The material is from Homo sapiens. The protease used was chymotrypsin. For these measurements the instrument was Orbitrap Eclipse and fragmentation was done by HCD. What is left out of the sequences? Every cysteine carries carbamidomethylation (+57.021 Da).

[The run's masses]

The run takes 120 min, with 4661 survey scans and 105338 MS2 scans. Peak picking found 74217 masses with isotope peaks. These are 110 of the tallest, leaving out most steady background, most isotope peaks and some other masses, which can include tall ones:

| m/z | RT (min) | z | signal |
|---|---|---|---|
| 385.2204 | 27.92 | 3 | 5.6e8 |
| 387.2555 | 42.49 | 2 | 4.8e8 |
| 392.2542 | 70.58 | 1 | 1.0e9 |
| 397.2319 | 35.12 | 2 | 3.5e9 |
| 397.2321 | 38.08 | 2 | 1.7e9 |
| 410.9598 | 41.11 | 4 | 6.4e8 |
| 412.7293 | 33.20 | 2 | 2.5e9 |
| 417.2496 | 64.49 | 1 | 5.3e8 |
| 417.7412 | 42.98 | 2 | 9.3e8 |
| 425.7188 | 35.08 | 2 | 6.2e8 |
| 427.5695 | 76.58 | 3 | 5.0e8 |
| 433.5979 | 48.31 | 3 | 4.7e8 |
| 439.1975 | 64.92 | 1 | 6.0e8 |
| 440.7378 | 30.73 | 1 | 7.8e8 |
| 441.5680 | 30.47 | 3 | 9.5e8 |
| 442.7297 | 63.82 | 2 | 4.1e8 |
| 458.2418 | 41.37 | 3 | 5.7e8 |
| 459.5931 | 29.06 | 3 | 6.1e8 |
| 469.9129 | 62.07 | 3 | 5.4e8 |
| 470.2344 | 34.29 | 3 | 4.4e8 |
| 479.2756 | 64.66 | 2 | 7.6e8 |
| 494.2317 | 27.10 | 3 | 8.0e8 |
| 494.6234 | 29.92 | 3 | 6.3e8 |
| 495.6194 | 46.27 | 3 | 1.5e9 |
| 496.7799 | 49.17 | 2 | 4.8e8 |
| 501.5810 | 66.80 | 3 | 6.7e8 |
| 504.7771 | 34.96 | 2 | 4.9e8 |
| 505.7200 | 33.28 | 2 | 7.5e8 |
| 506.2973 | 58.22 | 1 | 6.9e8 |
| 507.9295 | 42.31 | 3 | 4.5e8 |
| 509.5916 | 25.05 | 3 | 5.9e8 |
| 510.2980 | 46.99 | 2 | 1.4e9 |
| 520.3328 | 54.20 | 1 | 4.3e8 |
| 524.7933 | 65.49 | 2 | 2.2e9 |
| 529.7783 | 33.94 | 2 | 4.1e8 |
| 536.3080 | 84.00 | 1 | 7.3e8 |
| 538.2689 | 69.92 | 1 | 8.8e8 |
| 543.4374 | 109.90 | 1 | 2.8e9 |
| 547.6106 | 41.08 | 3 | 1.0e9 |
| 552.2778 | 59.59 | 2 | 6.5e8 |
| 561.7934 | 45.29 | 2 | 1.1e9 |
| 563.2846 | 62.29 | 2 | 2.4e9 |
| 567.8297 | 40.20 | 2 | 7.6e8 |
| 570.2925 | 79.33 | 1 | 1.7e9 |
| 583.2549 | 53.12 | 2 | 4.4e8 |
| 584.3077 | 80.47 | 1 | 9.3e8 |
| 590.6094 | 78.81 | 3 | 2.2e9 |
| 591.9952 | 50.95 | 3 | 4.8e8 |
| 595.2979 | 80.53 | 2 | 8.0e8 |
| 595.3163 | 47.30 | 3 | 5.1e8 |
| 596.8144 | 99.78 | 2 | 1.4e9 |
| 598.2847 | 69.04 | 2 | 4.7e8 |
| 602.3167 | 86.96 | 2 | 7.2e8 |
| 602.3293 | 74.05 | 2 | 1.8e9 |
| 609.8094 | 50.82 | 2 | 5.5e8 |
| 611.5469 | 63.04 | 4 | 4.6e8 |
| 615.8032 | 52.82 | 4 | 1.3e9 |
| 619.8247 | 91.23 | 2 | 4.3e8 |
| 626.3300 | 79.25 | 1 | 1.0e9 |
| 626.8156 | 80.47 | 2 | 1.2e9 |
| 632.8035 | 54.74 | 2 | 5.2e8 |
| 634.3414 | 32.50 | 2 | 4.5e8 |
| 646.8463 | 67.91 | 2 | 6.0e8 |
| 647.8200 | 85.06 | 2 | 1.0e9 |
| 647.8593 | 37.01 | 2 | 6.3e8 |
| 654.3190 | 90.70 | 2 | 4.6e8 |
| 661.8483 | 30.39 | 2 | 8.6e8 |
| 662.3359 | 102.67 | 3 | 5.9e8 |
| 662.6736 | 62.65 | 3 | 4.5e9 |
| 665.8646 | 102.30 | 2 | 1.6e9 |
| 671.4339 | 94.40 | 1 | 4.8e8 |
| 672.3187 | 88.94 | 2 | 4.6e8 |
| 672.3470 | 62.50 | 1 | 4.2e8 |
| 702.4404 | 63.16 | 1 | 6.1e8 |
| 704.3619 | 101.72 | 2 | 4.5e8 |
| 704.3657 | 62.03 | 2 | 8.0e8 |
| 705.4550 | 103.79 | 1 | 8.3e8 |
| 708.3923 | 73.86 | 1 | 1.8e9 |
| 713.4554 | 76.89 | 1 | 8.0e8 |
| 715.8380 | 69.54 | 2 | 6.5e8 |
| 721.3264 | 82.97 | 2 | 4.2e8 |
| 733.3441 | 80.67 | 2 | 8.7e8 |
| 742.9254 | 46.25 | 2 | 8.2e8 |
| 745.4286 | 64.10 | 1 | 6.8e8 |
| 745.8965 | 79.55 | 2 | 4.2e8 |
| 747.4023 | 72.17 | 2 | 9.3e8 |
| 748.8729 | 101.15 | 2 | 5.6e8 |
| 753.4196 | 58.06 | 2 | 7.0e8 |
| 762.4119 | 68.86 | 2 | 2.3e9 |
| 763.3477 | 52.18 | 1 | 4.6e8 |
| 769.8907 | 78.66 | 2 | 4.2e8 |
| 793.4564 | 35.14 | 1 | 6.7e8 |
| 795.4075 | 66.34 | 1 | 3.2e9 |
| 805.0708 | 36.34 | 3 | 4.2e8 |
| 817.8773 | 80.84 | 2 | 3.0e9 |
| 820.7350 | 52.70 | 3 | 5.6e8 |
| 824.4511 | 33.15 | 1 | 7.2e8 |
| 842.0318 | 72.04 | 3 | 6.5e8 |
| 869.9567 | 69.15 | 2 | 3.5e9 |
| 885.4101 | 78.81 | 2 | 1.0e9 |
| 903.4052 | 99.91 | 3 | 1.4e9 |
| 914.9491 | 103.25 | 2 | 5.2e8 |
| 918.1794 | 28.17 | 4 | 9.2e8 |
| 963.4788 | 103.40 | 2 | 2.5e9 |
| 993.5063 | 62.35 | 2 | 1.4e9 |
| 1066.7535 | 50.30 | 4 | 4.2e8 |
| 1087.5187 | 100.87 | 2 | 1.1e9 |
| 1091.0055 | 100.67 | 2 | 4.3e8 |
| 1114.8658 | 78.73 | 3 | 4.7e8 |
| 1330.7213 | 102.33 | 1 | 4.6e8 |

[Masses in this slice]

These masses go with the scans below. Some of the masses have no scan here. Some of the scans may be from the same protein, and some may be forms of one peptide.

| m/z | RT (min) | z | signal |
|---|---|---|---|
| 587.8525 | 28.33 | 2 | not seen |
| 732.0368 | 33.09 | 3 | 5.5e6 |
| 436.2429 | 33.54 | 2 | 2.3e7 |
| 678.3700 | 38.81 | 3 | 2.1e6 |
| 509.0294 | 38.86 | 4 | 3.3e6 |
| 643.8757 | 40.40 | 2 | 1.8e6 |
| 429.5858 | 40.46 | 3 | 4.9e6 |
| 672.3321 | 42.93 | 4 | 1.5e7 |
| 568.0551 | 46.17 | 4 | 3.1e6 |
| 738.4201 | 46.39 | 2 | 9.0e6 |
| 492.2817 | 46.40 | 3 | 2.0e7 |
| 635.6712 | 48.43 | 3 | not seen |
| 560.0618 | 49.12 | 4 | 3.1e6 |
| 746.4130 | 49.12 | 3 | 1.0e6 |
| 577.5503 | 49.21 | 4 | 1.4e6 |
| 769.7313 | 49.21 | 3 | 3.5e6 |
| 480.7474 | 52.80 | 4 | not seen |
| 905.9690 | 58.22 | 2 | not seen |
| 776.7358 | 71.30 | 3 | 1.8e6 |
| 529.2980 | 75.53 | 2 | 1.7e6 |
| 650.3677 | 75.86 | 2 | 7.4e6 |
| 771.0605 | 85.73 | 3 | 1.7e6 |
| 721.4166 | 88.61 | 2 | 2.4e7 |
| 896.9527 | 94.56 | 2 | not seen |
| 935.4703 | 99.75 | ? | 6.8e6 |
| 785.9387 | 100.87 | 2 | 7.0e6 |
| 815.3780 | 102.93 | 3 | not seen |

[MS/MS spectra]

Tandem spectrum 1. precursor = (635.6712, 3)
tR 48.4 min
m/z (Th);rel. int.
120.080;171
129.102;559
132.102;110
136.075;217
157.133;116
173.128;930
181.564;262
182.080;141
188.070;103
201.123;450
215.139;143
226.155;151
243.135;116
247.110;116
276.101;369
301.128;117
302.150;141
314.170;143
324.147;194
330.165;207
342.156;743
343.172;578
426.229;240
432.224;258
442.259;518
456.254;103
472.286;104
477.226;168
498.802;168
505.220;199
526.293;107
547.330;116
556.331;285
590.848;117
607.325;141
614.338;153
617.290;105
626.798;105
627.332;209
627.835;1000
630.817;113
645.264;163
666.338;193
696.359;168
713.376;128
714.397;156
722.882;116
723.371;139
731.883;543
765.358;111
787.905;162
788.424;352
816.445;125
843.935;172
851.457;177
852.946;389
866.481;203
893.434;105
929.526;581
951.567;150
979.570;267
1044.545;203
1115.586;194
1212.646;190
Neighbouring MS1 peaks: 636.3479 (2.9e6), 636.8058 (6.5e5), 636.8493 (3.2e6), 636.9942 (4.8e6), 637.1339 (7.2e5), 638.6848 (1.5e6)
Peptide: SLEIAIEQKKEECSKL, fairly high, 90%
Fragment annotation: 132.102 (y1), 173.128 (a2), 201.123 (b2), 314.170 (EIA internal), 330.165 (b3), 630.817 (y10-18^2), 696.359 (y11^2), 722.882 (y12-18^2), 723.371 (y12-17^2), 731.883 (y12^2), 788.424 (y13^2), 843.935 (y14-18^2), 852.946 (y14^2), 893.434 (y7)

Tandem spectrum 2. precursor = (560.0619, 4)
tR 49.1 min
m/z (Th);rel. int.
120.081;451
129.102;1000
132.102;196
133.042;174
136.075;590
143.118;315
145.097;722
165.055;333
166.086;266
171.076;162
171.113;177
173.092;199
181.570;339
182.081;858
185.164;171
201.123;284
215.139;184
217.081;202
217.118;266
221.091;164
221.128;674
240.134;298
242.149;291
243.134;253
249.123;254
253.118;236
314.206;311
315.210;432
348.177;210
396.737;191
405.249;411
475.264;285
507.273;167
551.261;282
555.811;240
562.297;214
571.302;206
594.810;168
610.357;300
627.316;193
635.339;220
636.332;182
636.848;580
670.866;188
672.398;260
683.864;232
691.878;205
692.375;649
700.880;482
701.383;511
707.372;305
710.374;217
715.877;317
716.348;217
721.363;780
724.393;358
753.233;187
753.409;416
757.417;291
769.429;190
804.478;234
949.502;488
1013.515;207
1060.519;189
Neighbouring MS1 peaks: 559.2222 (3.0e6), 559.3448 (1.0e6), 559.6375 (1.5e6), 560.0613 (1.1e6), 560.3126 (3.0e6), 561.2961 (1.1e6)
Peptide: (pyro)-QKKIENLQEQLRDKDKQL, fairly high, 90%
Fragment annotation: 132.102 (y1), 240.134 (b2), 242.149 (y2-18), 243.134 (y2-17), 555.811 (precursor-17^4), 610.357 (b5), 636.848 (y10^2), 691.878 (y11-18^2), 700.880 (y11^2), 701.383 (y11^2 isotope), 707.372 (b6-17), 724.393 (b6), 757.417 (y12^2)

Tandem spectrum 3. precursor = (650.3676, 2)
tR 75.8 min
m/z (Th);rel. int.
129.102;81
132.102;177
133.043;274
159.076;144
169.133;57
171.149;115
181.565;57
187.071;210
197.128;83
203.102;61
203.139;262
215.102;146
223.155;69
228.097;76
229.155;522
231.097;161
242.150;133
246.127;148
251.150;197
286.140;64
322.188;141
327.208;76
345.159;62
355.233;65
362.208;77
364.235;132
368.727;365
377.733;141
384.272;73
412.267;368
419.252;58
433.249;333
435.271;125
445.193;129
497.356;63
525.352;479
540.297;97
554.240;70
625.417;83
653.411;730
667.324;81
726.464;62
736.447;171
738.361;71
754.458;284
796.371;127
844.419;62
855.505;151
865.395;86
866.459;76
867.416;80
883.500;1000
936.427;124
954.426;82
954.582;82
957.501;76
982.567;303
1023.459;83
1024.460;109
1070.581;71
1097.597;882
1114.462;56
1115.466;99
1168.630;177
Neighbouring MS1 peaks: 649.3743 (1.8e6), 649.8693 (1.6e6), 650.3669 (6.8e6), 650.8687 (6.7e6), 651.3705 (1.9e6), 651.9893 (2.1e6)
Peptide: RAAILQTEVDAL, high, 99%
Fragment annotation: 132.102 (y1), 159.076 (DA-28 internal), 187.071 (DA internal), 203.102 (TE-28 internal), 203.139 (y2), 215.102 (VD internal), 231.097 (TE internal), 242.150 (LQ internal), 286.140 (VDA internal), 327.208 (b6^2), 355.233 (ILQ internal), 368.727 (b7-18^2), 377.733 (b7^2), 384.272 (a4), 412.267 (b4), 433.249 (b8-18^2), 445.193 (TEVD internal), 497.356 (a5), 525.352 (b5), 540.297 (b10-18^2), 625.417 (a6), 653.411 (b6), 726.464 (a7), 736.447 (b7-18), 754.458 (b7), 855.505 (a8), 883.500 (b8), 982.567 (b9), 1097.597 (b10), 1168.630 (b11)

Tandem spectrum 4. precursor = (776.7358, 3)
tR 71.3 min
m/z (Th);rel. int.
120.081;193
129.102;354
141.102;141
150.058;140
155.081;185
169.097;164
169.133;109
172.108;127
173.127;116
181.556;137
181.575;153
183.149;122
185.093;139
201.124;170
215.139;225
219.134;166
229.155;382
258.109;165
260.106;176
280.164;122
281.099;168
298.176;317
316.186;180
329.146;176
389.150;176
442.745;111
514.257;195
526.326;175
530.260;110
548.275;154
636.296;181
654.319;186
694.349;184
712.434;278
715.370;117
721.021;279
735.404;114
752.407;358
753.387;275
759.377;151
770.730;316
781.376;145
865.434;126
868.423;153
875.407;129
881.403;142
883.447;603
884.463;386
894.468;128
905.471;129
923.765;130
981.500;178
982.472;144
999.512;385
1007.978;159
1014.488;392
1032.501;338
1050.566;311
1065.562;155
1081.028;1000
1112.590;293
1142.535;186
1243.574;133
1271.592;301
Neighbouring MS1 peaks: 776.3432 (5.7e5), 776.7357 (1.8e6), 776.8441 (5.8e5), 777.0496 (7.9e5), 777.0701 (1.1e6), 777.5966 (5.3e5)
Peptide: QAELTEKESSLIDLKEHASSL, fairly high, 90%
Fragment annotation: 172.108 (a2), 201.124 (y2-18), 219.134 (y2), 329.146 (b3), 442.745 (y8^2), 514.257 (y5), 753.387 (y7-18), 770.730 (precursor-18^3), 884.463 (y16-18^2), 981.500 (y9-18), 982.472 (y9-17), 999.512 (y9), 1112.590 (y10)

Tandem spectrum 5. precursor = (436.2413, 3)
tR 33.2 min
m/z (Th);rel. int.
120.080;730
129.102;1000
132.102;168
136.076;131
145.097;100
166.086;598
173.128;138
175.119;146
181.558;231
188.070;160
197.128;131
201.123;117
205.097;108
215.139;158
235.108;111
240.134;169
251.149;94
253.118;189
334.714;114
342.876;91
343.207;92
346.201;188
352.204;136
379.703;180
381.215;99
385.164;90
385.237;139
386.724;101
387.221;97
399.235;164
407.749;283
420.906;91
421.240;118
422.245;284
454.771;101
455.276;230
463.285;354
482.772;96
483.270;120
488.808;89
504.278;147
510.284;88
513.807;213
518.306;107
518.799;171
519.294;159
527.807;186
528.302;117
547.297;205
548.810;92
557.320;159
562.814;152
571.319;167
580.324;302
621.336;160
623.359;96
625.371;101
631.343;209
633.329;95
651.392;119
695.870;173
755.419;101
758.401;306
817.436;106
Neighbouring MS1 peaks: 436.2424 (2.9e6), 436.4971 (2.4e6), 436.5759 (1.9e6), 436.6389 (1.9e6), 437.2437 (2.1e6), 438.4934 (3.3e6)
Peptide: RLRLEEKESF, fairly high, 95%
Fragment annotation: 120.080 (imm(F)), 166.086 (y1), 235.108 (y2-18), 253.118 (y2), 334.714 (b5^2), 399.235 (b6^2), 454.771 (b7-17^2), 463.285 (b7^2), 518.799 (b8-18^2), 519.294 (b8-17^2), 527.807 (b8^2), 562.814 (b9-17^2), 571.319 (b9^2), 651.392 (b5-17)

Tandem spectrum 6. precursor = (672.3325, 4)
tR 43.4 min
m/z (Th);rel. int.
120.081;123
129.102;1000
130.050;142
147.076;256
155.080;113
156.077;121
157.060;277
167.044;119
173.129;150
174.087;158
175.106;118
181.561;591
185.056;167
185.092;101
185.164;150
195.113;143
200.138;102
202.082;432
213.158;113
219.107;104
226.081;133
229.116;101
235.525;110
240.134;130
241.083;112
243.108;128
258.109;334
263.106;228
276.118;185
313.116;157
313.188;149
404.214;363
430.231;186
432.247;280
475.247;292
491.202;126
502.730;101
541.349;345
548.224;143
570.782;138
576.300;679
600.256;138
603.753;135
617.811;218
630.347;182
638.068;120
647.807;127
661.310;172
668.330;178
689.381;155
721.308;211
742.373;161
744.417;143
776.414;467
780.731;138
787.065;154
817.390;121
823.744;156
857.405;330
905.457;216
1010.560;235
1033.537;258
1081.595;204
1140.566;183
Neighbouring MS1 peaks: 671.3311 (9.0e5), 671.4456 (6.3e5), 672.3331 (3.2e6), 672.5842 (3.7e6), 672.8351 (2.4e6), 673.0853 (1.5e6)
Peptide: SNQNSDCKQHIEVLKESLTAKEQ, high, 99%
Fragment annotation: 130.050 (y1-17), 147.076 (y1), 174.087 (a2), 185.056 (b2-17), 202.082 (b2), 258.109 (y2-18), 276.118 (y2), 313.116 (b3-17), 404.214 (y3), 430.231 (TAKE internal), 475.247 (y4), 576.300 (y5), 689.381 (y6), 721.308 (b12^2), 744.417 (y13^2), 776.414 (y7), 905.457 (y8)

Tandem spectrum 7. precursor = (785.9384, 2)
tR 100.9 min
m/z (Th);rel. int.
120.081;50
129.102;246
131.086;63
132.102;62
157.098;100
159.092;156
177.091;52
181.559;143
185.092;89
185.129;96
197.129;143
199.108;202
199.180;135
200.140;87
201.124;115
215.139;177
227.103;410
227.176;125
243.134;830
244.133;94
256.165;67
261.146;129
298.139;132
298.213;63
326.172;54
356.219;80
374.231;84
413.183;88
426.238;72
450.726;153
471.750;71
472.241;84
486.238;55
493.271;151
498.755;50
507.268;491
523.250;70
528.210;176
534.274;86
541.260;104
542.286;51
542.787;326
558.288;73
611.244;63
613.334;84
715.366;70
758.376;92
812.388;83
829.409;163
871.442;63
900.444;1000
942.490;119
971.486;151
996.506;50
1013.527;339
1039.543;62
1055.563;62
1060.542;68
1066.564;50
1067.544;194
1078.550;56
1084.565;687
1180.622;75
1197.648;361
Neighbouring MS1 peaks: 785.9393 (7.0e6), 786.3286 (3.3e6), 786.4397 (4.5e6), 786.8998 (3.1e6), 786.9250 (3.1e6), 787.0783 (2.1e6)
Peptide: AAISEKDANIALLEL, high, 98%
Fragment annotation: 132.102 (y1), 185.129 (AI internal), 199.180 (LL-28 internal), 201.124 (IS internal), 227.176 (LL internal), 243.134 (y2-18), 256.165 (b3), 261.146 (y2), 298.213 (IAL internal), 356.219 (y3-18), 374.231 (y3), 450.726 (b9^2), 472.241 (b5), 498.755 (b10-17^2), 507.268 (b10^2), 534.274 (b11-17^2), 542.787 (b11^2), 715.366 (b7), 900.444 (b9), 996.506 (b10-17), 1013.527 (b10), 1066.564 (b11-18), 1067.544 (b11-17), 1084.565 (b11), 1180.622 (b12-17), 1197.648 (b12)

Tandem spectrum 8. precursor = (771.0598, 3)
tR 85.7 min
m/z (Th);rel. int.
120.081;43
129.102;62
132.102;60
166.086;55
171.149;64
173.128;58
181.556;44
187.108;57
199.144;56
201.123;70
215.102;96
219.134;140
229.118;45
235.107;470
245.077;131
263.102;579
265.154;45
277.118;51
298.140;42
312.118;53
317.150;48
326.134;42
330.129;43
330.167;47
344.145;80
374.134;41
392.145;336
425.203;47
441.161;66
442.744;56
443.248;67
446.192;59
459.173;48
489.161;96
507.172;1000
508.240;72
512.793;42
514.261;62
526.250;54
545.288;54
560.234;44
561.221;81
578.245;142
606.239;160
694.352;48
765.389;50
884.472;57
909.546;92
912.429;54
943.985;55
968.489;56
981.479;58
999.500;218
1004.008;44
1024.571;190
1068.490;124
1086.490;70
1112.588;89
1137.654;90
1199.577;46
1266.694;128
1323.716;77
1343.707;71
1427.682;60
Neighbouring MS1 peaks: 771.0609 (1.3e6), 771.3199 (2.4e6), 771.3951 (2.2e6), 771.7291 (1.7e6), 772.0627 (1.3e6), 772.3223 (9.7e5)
Relative to scan 4, the neutral mass is about 17.03 Da lighter. The peaks in common include scan 4's y2, y5, y8^2, y9 and y10. Shifted by that mass: scan 4's b3 to 312.118.
Peptide: (pyro)-QAELTEKESSLIDLKEHASSL, high, 99%
Fragment annotation: 132.102 (y1), 201.123 (y2-18), 219.134 (y2), 312.118 (b3), 425.203 (b4), 442.744 (y8^2), 508.240 (b5-18), 514.261 (y5), 526.250 (b5), 765.389 (precursor-17^3), 912.429 (b8), 943.985 (y17^2), 999.500 (y9), 1068.490 (b10-18), 1086.490 (b10), 1112.588 (y10), 1199.577 (b11), 1427.682 (b13)

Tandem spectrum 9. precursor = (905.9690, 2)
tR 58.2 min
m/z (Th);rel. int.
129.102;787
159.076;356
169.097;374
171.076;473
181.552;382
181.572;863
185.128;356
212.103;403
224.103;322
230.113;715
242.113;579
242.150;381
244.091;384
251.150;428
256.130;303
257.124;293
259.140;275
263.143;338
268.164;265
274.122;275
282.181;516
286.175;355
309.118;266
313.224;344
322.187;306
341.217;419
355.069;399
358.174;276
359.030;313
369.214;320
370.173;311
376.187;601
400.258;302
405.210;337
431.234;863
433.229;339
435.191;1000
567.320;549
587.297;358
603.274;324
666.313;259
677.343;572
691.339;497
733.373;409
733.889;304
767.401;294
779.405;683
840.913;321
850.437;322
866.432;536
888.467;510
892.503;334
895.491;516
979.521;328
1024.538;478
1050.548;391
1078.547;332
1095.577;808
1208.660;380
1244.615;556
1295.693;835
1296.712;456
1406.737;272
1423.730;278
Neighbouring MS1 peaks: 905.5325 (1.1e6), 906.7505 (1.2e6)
Peptide: ASTQQSLAEKEAHLANL, high, 99%
Fragment annotation: 159.076 (b2), 242.113 (b3-18), 322.187 (AHL internal), 358.174 (TQQ internal), 370.173 (b4-18), 567.320 (y5), 587.297 (b11^2), 603.274 (b6), 691.339 (b13^2), 767.401 (y7), 895.491 (y8), 1024.538 (y9), 1078.547 (y10-17), 1095.577 (y10), 1208.660 (y11), 1244.615 (b12), 1295.693 (y12), 1406.737 (y13-17), 1423.730 (y13)

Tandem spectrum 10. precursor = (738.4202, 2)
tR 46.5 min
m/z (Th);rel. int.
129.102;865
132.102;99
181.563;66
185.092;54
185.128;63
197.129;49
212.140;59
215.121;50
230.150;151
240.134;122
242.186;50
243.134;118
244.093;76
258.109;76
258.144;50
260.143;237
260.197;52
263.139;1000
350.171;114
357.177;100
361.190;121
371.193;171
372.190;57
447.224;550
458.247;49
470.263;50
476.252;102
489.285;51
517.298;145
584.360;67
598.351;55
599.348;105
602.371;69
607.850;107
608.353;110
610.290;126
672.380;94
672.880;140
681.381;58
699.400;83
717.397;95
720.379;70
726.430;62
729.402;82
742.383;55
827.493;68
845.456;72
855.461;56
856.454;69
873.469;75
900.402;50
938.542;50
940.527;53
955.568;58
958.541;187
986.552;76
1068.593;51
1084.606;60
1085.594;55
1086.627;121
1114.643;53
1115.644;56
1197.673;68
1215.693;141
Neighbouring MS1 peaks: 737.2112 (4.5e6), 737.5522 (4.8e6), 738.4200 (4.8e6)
Peptide: MKTKIDQLKQEL selected as M+1, high, 99%
Fragment annotation: 132.102 (y1), 243.134 (y2-18), 260.143 (b2), 357.177 (IDQ internal), 361.190 (b3), 371.193 (y3-18), 470.263 (IDQL internal), 489.285 (b4), 517.298 (y4), 584.360 (b5-18), 602.371 (b5), 607.850 (b10^2), 608.353 (y10^2), 717.397 (b6), 729.402 (precursor-17^2), 845.456 (b7), 855.461 (y7-18), 873.469 (y7), 940.527 (b8-18), 958.541 (b8), 986.552 (y8), 1086.627 (b9), 1114.643 (y9), 1115.644 (y9 isotope), 1197.673 (b10-17), 1215.693 (y10)

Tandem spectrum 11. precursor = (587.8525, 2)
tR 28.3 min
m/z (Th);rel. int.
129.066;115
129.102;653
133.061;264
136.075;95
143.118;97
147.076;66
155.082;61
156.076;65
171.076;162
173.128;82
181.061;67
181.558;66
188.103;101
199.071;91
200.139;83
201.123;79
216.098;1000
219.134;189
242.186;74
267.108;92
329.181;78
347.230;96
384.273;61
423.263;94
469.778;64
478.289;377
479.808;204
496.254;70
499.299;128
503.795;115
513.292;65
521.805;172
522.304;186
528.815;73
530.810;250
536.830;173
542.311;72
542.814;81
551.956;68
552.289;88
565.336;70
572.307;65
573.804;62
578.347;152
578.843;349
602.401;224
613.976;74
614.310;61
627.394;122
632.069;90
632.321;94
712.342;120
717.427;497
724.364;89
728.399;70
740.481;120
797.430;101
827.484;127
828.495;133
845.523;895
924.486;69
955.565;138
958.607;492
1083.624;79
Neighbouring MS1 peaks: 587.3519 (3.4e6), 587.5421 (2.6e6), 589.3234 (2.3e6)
Peptide: TNLKDRVKSL selected as M+1, high, 99%
Fragment annotation: 188.103 (a2), 199.071 (b2-17), 201.123 (y2-18), 216.098 (b2), 219.134 (y2), 242.186 (LK internal), 329.181 (b3), 347.230 (y3), 384.273 (RVK internal), 423.263 (y7^2), 469.778 (b8-17^2), 478.289 (b8^2), 479.808 (y8^2), 499.299 (KDRV internal), 513.292 (b9-17^2), 521.805 (b9^2), 522.304 (b9^2 isotope), 536.830 (y9^2), 572.307 (b5), 578.347 (precursor-18^2), 578.843 (precursor-17^2), 602.401 (y5), 717.427 (y6), 728.399 (b6), 827.484 (b7), 828.495 (y7-17), 845.523 (y7), 955.565 (b8), 958.607 (y8)

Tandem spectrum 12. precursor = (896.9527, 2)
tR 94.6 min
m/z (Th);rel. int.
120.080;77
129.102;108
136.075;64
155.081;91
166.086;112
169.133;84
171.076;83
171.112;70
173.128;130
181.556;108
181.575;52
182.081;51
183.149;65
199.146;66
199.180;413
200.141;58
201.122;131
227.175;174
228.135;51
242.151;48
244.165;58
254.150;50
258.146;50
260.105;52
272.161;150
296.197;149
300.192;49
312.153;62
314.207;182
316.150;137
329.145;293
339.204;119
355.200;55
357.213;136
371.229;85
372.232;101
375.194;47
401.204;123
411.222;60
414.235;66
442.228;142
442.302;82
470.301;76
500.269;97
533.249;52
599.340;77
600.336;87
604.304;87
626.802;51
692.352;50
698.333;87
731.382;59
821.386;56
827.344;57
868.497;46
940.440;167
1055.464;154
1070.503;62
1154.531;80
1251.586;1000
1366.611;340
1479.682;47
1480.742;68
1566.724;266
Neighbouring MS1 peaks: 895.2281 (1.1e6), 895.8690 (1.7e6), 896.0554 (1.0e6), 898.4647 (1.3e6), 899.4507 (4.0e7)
Peptide: LISIDPVDLSREGESY, high, 99%
Fragment annotation: 136.075 (imm(Y)), 173.128 (IS-28 internal), 182.081 (y1), 199.180 (a2), 201.122 (IS internal), 227.175 (b2), 296.197 (b3-18), 312.153 (DPV internal), 314.207 (b3), 316.150 (SID internal), 827.344 (y7), 940.440 (y8), 1055.464 (y9), 1154.531 (y10), 1251.586 (y11), 1366.611 (y12), 1479.682 (y13), 1566.724 (y14)

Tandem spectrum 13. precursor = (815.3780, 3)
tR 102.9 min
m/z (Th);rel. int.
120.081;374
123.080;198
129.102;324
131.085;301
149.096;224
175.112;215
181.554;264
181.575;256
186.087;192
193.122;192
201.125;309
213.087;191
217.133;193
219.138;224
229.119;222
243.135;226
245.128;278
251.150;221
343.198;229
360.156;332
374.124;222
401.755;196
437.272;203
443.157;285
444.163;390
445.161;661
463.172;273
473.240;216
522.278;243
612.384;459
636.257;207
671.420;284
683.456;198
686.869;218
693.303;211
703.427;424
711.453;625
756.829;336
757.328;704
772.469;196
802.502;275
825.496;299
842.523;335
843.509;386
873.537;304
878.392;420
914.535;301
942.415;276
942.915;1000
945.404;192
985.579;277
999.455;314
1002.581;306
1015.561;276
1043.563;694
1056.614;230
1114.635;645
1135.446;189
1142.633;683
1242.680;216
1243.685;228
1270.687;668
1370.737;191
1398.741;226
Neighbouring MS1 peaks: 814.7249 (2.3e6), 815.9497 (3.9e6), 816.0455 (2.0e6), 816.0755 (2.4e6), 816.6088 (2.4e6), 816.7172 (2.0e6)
Peptide: no peptide assigned

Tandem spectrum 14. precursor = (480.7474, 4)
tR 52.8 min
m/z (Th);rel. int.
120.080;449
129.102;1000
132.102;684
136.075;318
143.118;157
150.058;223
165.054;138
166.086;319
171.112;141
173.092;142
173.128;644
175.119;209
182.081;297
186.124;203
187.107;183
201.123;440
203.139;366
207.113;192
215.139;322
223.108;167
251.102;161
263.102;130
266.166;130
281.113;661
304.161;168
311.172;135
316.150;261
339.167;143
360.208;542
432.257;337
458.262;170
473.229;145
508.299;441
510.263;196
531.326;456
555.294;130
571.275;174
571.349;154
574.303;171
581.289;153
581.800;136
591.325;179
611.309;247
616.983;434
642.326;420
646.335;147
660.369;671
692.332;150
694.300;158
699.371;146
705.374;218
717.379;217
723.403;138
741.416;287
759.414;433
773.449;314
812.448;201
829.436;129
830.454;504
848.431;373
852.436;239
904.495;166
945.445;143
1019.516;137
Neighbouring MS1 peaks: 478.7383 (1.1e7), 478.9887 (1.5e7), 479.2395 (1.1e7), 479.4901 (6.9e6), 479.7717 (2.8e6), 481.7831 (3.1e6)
Peptide: AGEIRDMKDMLEVKER, high, 99%
Fragment annotation: 175.119 (y1), 266.166 (y4^2), 304.161 (y2), 432.257 (y3), 510.263 (y8^2), 531.326 (y4), 616.983 (y15^3), 642.326 (b6), 660.369 (y5), 773.449 (y6), 904.495 (y7), 1019.516 (y8)

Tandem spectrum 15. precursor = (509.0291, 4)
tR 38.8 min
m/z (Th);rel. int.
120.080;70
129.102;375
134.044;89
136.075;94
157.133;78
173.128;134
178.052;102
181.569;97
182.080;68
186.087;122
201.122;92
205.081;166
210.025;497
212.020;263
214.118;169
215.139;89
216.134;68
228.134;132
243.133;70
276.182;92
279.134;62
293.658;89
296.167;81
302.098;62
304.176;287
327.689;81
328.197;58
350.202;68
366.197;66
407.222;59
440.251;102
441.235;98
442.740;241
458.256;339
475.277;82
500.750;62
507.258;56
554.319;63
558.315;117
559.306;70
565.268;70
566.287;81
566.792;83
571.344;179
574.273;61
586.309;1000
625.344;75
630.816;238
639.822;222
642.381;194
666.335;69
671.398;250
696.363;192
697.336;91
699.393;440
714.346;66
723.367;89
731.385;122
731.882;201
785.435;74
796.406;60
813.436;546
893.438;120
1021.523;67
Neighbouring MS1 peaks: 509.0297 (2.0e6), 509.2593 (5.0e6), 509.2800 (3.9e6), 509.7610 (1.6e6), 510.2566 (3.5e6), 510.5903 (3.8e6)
Compared with scan 1, this peptide measures about 128.10 Da heavier. Shared peaks include scan 1's y7, y11^2 and y12^2. Moved by the same mass: scan 1's b3 to 458.256 (b4 here).
Peptide: KSLEIAIEQKKEECSKL, high, 99%
Fragment annotation: 216.134 (b2), 440.251 (b4-18), 441.235 (b4-17), 458.256 (b4), 507.258 (y4), 554.319 (b5-17), 566.792 (y9-17^2), 571.344 (b5), 630.816 (y10-18^2), 639.822 (y10^2), 642.381 (b6), 696.363 (y11^2), 723.367 (y12-17^2), 731.882 (y12^2), 893.438 (y7), 1021.523 (y8)

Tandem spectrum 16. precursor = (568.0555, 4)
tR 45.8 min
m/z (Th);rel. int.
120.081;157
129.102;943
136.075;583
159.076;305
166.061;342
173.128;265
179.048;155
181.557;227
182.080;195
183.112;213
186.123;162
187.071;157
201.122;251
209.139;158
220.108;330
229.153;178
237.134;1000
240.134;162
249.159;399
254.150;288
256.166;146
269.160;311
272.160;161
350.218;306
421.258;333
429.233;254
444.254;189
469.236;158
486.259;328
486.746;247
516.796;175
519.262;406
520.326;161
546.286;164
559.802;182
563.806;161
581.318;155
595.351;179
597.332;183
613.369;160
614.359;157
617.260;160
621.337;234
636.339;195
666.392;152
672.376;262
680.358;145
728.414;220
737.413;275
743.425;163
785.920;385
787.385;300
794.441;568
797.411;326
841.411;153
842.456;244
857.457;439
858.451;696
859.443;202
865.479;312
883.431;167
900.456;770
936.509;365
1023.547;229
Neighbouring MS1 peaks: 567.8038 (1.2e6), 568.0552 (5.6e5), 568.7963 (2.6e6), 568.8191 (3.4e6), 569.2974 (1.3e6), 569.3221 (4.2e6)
Peptide: DATKARLASTQQSLAEKEAHL selected as M+1, fairly high, 90%
Fragment annotation: 159.076 (a2), 187.071 (b2), 269.160 (y2), 469.236 (y4), 597.332 (y5), 636.339 (b12^2), 797.411 (y7)

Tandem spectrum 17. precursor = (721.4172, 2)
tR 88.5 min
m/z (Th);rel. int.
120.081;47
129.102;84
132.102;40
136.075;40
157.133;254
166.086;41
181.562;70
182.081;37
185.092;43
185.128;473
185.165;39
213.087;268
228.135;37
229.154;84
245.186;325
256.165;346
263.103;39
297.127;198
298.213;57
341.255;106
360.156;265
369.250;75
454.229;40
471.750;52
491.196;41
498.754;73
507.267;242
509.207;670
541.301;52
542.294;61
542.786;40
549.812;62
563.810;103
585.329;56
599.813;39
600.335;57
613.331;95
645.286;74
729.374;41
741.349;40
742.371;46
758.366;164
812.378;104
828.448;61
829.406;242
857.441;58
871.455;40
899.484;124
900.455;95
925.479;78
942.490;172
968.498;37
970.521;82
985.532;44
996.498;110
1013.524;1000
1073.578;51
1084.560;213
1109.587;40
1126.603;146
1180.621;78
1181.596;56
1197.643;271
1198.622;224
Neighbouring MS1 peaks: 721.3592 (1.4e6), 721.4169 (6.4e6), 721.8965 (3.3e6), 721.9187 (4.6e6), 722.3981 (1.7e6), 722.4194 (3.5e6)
Peptide: LAAISEKDANIALL, high, 99%
Fragment annotation: 132.102 (y1), 157.133 (a2), 185.128 (b2), 228.135 (NI internal), 245.186 (y2), 256.165 (b3), 298.213 (y3-18), 341.255 (a4), 369.250 (b4), 498.754 (b10-17^2), 507.267 (b10^2), 563.810 (b11^2), 585.329 (b6), 828.448 (b8), 899.484 (b9), 985.532 (a10), 996.498 (b10-17), 1013.524 (b10), 1073.578 (y10), 1109.587 (b11-17), 1126.603 (b11), 1180.621 (b12-17), 1197.643 (b12)

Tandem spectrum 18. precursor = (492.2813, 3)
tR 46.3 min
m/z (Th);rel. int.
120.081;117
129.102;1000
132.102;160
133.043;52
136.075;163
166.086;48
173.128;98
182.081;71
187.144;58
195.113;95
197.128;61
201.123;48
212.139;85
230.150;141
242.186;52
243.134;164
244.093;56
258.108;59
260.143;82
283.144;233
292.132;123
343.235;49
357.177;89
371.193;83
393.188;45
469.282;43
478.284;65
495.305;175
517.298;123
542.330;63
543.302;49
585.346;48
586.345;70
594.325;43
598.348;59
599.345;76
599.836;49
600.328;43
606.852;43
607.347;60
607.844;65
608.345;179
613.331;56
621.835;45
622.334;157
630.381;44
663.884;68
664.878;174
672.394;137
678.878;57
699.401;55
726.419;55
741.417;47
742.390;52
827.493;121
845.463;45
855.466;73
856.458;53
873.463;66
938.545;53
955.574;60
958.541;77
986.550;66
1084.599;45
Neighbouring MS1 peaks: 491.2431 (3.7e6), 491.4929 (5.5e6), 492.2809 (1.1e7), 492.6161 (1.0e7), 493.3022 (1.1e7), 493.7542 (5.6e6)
Peptide: MKTKIDQLKQEL, high, 99%
Fragment annotation: 132.102 (y1), 243.134 (y2-18), 260.143 (b2), 343.235 (TKI internal), 357.177 (IDQ internal), 371.193 (y3-18), 517.298 (y4), 585.346 (b5-17), 599.345 (b10-17^2), 599.836 (y10-17^2), 607.844 (b10^2), 608.345 (y10^2), 630.381 (y5), 663.884 (y11-17^2), 672.394 (y11^2), 741.417 (y6-17), 845.463 (b7), 855.466 (y7-18), 856.458 (y7-17), 873.463 (y7), 958.541 (b8), 986.550 (y8)

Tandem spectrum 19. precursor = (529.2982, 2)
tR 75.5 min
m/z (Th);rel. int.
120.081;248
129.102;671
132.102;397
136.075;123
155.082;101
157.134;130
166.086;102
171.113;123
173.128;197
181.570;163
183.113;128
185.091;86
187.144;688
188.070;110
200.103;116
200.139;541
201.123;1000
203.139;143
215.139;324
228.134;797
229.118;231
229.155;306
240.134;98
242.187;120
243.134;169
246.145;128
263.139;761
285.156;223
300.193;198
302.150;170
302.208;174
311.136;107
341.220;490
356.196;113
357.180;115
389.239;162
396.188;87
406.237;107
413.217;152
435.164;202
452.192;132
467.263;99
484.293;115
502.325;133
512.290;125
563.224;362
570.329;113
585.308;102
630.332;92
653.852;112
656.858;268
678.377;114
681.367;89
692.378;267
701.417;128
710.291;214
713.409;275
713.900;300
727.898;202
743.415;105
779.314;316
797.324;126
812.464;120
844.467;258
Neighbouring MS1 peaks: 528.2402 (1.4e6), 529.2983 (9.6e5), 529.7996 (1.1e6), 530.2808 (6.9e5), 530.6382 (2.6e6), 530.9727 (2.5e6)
Peptide: DLQAQLKEL, high, 98%
Fragment annotation: 132.102 (y1), 201.123 (a2), 229.118 (b2), 243.134 (y2-18), 357.180 (b3), 389.239 (y3), 406.237 (y7-18^2), 502.325 (y4), 701.417 (y6)

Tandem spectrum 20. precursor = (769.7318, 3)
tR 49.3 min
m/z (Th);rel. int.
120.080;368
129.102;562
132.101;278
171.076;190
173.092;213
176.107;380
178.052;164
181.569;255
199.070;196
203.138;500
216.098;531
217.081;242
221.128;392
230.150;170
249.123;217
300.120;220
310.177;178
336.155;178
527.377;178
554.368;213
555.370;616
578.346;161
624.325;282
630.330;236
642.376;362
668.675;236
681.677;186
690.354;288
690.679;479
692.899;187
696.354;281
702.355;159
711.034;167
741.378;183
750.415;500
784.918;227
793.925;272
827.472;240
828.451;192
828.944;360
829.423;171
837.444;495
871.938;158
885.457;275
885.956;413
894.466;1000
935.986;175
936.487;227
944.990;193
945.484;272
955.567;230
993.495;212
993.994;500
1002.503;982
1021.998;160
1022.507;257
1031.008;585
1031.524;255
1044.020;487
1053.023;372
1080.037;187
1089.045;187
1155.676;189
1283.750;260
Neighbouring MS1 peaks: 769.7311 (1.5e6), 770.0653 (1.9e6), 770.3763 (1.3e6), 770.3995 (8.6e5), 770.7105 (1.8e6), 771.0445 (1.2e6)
Peptide: TNLKDRVKSLQTDSSNTDTAL, high, 99%
Fragment annotation: 132.101 (y1), 173.092 (TA internal), 199.070 (b2-17), 203.138 (y2), 216.098 (b2), 217.081 (TD internal), 578.346 (b10^2), 642.376 (b11^2), 692.899 (b12^2), 750.415 (b13^2), 784.918 (b14-18^2), 793.925 (b14^2), 827.472 (b7), 837.444 (b15^2), 885.457 (b16-18^2), 885.956 (b16-17^2), 894.466 (b16^2), 935.986 (b17-18^2), 936.487 (b17-18^2 isotope), 944.990 (b17^2), 945.484 (b17^2 isotope), 955.567 (b8), 993.495 (b18-18^2), 993.994 (b18-17^2), 1002.503 (b18^2), 1044.020 (b19-18^2), 1053.023 (b19^2), 1080.037 (b20-17^2), 1155.676 (b10), 1283.750 (b11)

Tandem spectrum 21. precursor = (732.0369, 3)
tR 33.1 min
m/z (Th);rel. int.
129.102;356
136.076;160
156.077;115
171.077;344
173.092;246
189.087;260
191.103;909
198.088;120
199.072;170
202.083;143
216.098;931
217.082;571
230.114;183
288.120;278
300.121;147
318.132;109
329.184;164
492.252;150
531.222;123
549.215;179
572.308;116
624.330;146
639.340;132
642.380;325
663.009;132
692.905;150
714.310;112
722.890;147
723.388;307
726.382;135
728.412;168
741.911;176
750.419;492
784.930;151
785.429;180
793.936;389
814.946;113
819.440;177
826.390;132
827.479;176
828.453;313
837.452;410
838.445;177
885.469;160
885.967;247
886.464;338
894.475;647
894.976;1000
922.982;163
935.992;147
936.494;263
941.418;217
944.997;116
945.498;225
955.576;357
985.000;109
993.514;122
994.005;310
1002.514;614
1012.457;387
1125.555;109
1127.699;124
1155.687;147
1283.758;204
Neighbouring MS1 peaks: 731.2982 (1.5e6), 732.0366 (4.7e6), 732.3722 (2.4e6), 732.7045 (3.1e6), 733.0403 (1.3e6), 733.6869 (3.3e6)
Relative to scan 20, the neutral mass is about 113.08 Da lighter. Shared peaks include that scan's b11^2, b12^2, b13^2, b14^2, b15^2, b16^2, b17^2 and b18^2.
Peptide: TNLKDRVKSLQTDSSNTDTA, high, 99%
Fragment annotation: 173.092 (y2-18), 189.087 (TD-28 internal), 191.103 (y2), 198.088 (b2-18), 199.072 (b2-17), 202.083 (SN internal), 216.098 (b2), 217.082 (TD internal), 230.114 (QT internal), 288.120 (y3-18), 300.121 (TDT-18 internal), 318.132 (TDT internal), 329.184 (b3), 572.308 (b5), 642.380 (b11^2), 692.905 (b12^2), 728.412 (b6), 741.911 (b13-17^2), 750.419 (b13^2), 784.930 (b14-18^2), 785.429 (b14-17^2), 793.936 (b14^2), 827.479 (b7), 828.453 (b15-18^2), 837.452 (b15^2), 885.469 (b16-18^2), 885.967 (b16-17^2), 886.464 (b16-17^2 isotope), 894.475 (b16^2), 894.976 (b16^2 isotope), 935.992 (b17-18^2), 936.494 (b17-18^2 isotope), 944.997 (b17^2), 945.498 (b17^2 isotope), 955.576 (b8), 993.514 (b18-18^2), 994.005 (b18-17^2), 1002.514 (b18^2), 1127.699 (a10), 1155.687 (b10), 1283.758 (b11)

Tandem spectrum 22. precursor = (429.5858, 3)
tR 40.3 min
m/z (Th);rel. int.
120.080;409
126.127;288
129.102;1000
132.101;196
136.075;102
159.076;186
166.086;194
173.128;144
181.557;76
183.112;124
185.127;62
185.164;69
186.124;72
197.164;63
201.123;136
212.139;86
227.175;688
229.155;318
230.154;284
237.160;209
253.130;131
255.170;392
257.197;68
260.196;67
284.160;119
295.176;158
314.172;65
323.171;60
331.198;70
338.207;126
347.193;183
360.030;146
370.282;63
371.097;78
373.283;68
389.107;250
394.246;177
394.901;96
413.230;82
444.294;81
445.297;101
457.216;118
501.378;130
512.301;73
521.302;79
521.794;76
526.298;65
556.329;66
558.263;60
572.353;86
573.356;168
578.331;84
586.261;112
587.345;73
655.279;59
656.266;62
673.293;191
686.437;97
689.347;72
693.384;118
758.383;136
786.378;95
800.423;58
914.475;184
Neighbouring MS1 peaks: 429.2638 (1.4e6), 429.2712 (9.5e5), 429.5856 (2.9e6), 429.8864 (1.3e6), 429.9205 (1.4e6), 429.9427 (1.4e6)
Peptide: NARDESIKKLL, fairly high, 90%
Fragment annotation: 132.101 (y1), 227.175 (y2-18), 373.283 (y3), 457.216 (b4), 501.378 (y4), 521.794 (b9^2), 558.263 (a5), 578.331 (b10^2), 586.261 (b5), 655.279 (b6-18), 656.266 (b6-17), 673.293 (b6), 758.383 (a7), 786.378 (b7), 914.475 (b8)

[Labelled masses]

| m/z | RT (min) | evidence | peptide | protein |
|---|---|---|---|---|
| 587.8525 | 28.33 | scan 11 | TNLKDRVKSL selected as M+1 | ERC2 |
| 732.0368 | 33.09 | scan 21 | TNLKDRVKSLQTDSSNTDTA | ERC2 |
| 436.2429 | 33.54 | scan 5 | RLRLEEKESF | ERC2 |
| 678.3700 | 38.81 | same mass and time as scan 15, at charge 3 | KSLEIAIEQKKEECSKL | ERC2 |
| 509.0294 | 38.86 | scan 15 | KSLEIAIEQKKEECSKL | ERC2 |
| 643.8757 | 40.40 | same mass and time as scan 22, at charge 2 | NARDESIKKLL | ERC2 (or a close relative) |
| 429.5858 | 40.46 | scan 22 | NARDESIKKLL | ERC2 (or a close relative) |
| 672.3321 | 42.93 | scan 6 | SNQNSDCKQHIEVLKESLTAKEQ | ERC2 |
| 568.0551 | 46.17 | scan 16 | DATKARLASTQQSLAEKEAHL selected as M+1 | ERC2 |
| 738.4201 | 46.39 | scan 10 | MKTKIDQLKQEL selected as M+1 | ERC2 |
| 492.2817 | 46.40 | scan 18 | MKTKIDQLKQEL | ERC2 |
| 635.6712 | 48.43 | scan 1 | SLEIAIEQKKEECSKL | ERC2 |
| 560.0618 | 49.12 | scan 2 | (pyro)-QKKIENLQEQLRDKDKQL | ERC2 |
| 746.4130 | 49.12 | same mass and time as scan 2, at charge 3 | (pyro)-QKKIENLQEQLRDKDKQL | ERC2 |
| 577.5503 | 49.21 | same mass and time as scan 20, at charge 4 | TNLKDRVKSLQTDSSNTDTAL | ERC2 |
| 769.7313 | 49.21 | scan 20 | TNLKDRVKSLQTDSSNTDTAL | ERC2 |
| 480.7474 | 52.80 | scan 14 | AGEIRDMKDMLEVKER | ERC2 |
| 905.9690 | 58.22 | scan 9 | ASTQQSLAEKEAHLANL | ERC2 |
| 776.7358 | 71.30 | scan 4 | QAELTEKESSLIDLKEHASSL | ERC2 |
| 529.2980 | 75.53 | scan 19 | DLQAQLKEL | ERC2 |
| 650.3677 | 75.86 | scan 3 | RAAILQTEVDAL | ERC2 (or a close relative) |
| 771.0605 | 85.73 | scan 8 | (pyro)-QAELTEKESSLIDLKEHASSL | ERC2 |
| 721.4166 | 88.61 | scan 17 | LAAISEKDANIALL | ERC2 (or a close relative) |
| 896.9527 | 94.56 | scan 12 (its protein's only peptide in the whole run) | LISIDPVDLSREGESY | TULP3 (rests on one peptide) |
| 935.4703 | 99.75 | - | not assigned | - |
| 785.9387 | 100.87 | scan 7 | AAISEKDANIALLEL | ERC2 (or a close relative) |
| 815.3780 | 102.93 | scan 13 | not assigned | - |

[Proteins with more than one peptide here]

- Scans 1, 2, 3, 4, 5, 6, 7, 8, 9, 10, 11, 14, 15, 16, 17, 18, 19, 20, 21 and 22: 18 peptides of ERC protein 2 (ERC2, O15083). These scans cover residues 149-157, 299-309, 432-443, 461-505, 524-539, 545-583, 633-653, 665-681, 817-840 and 860-875 of its 957 residues. 4 of the peptides could also come from a close relative.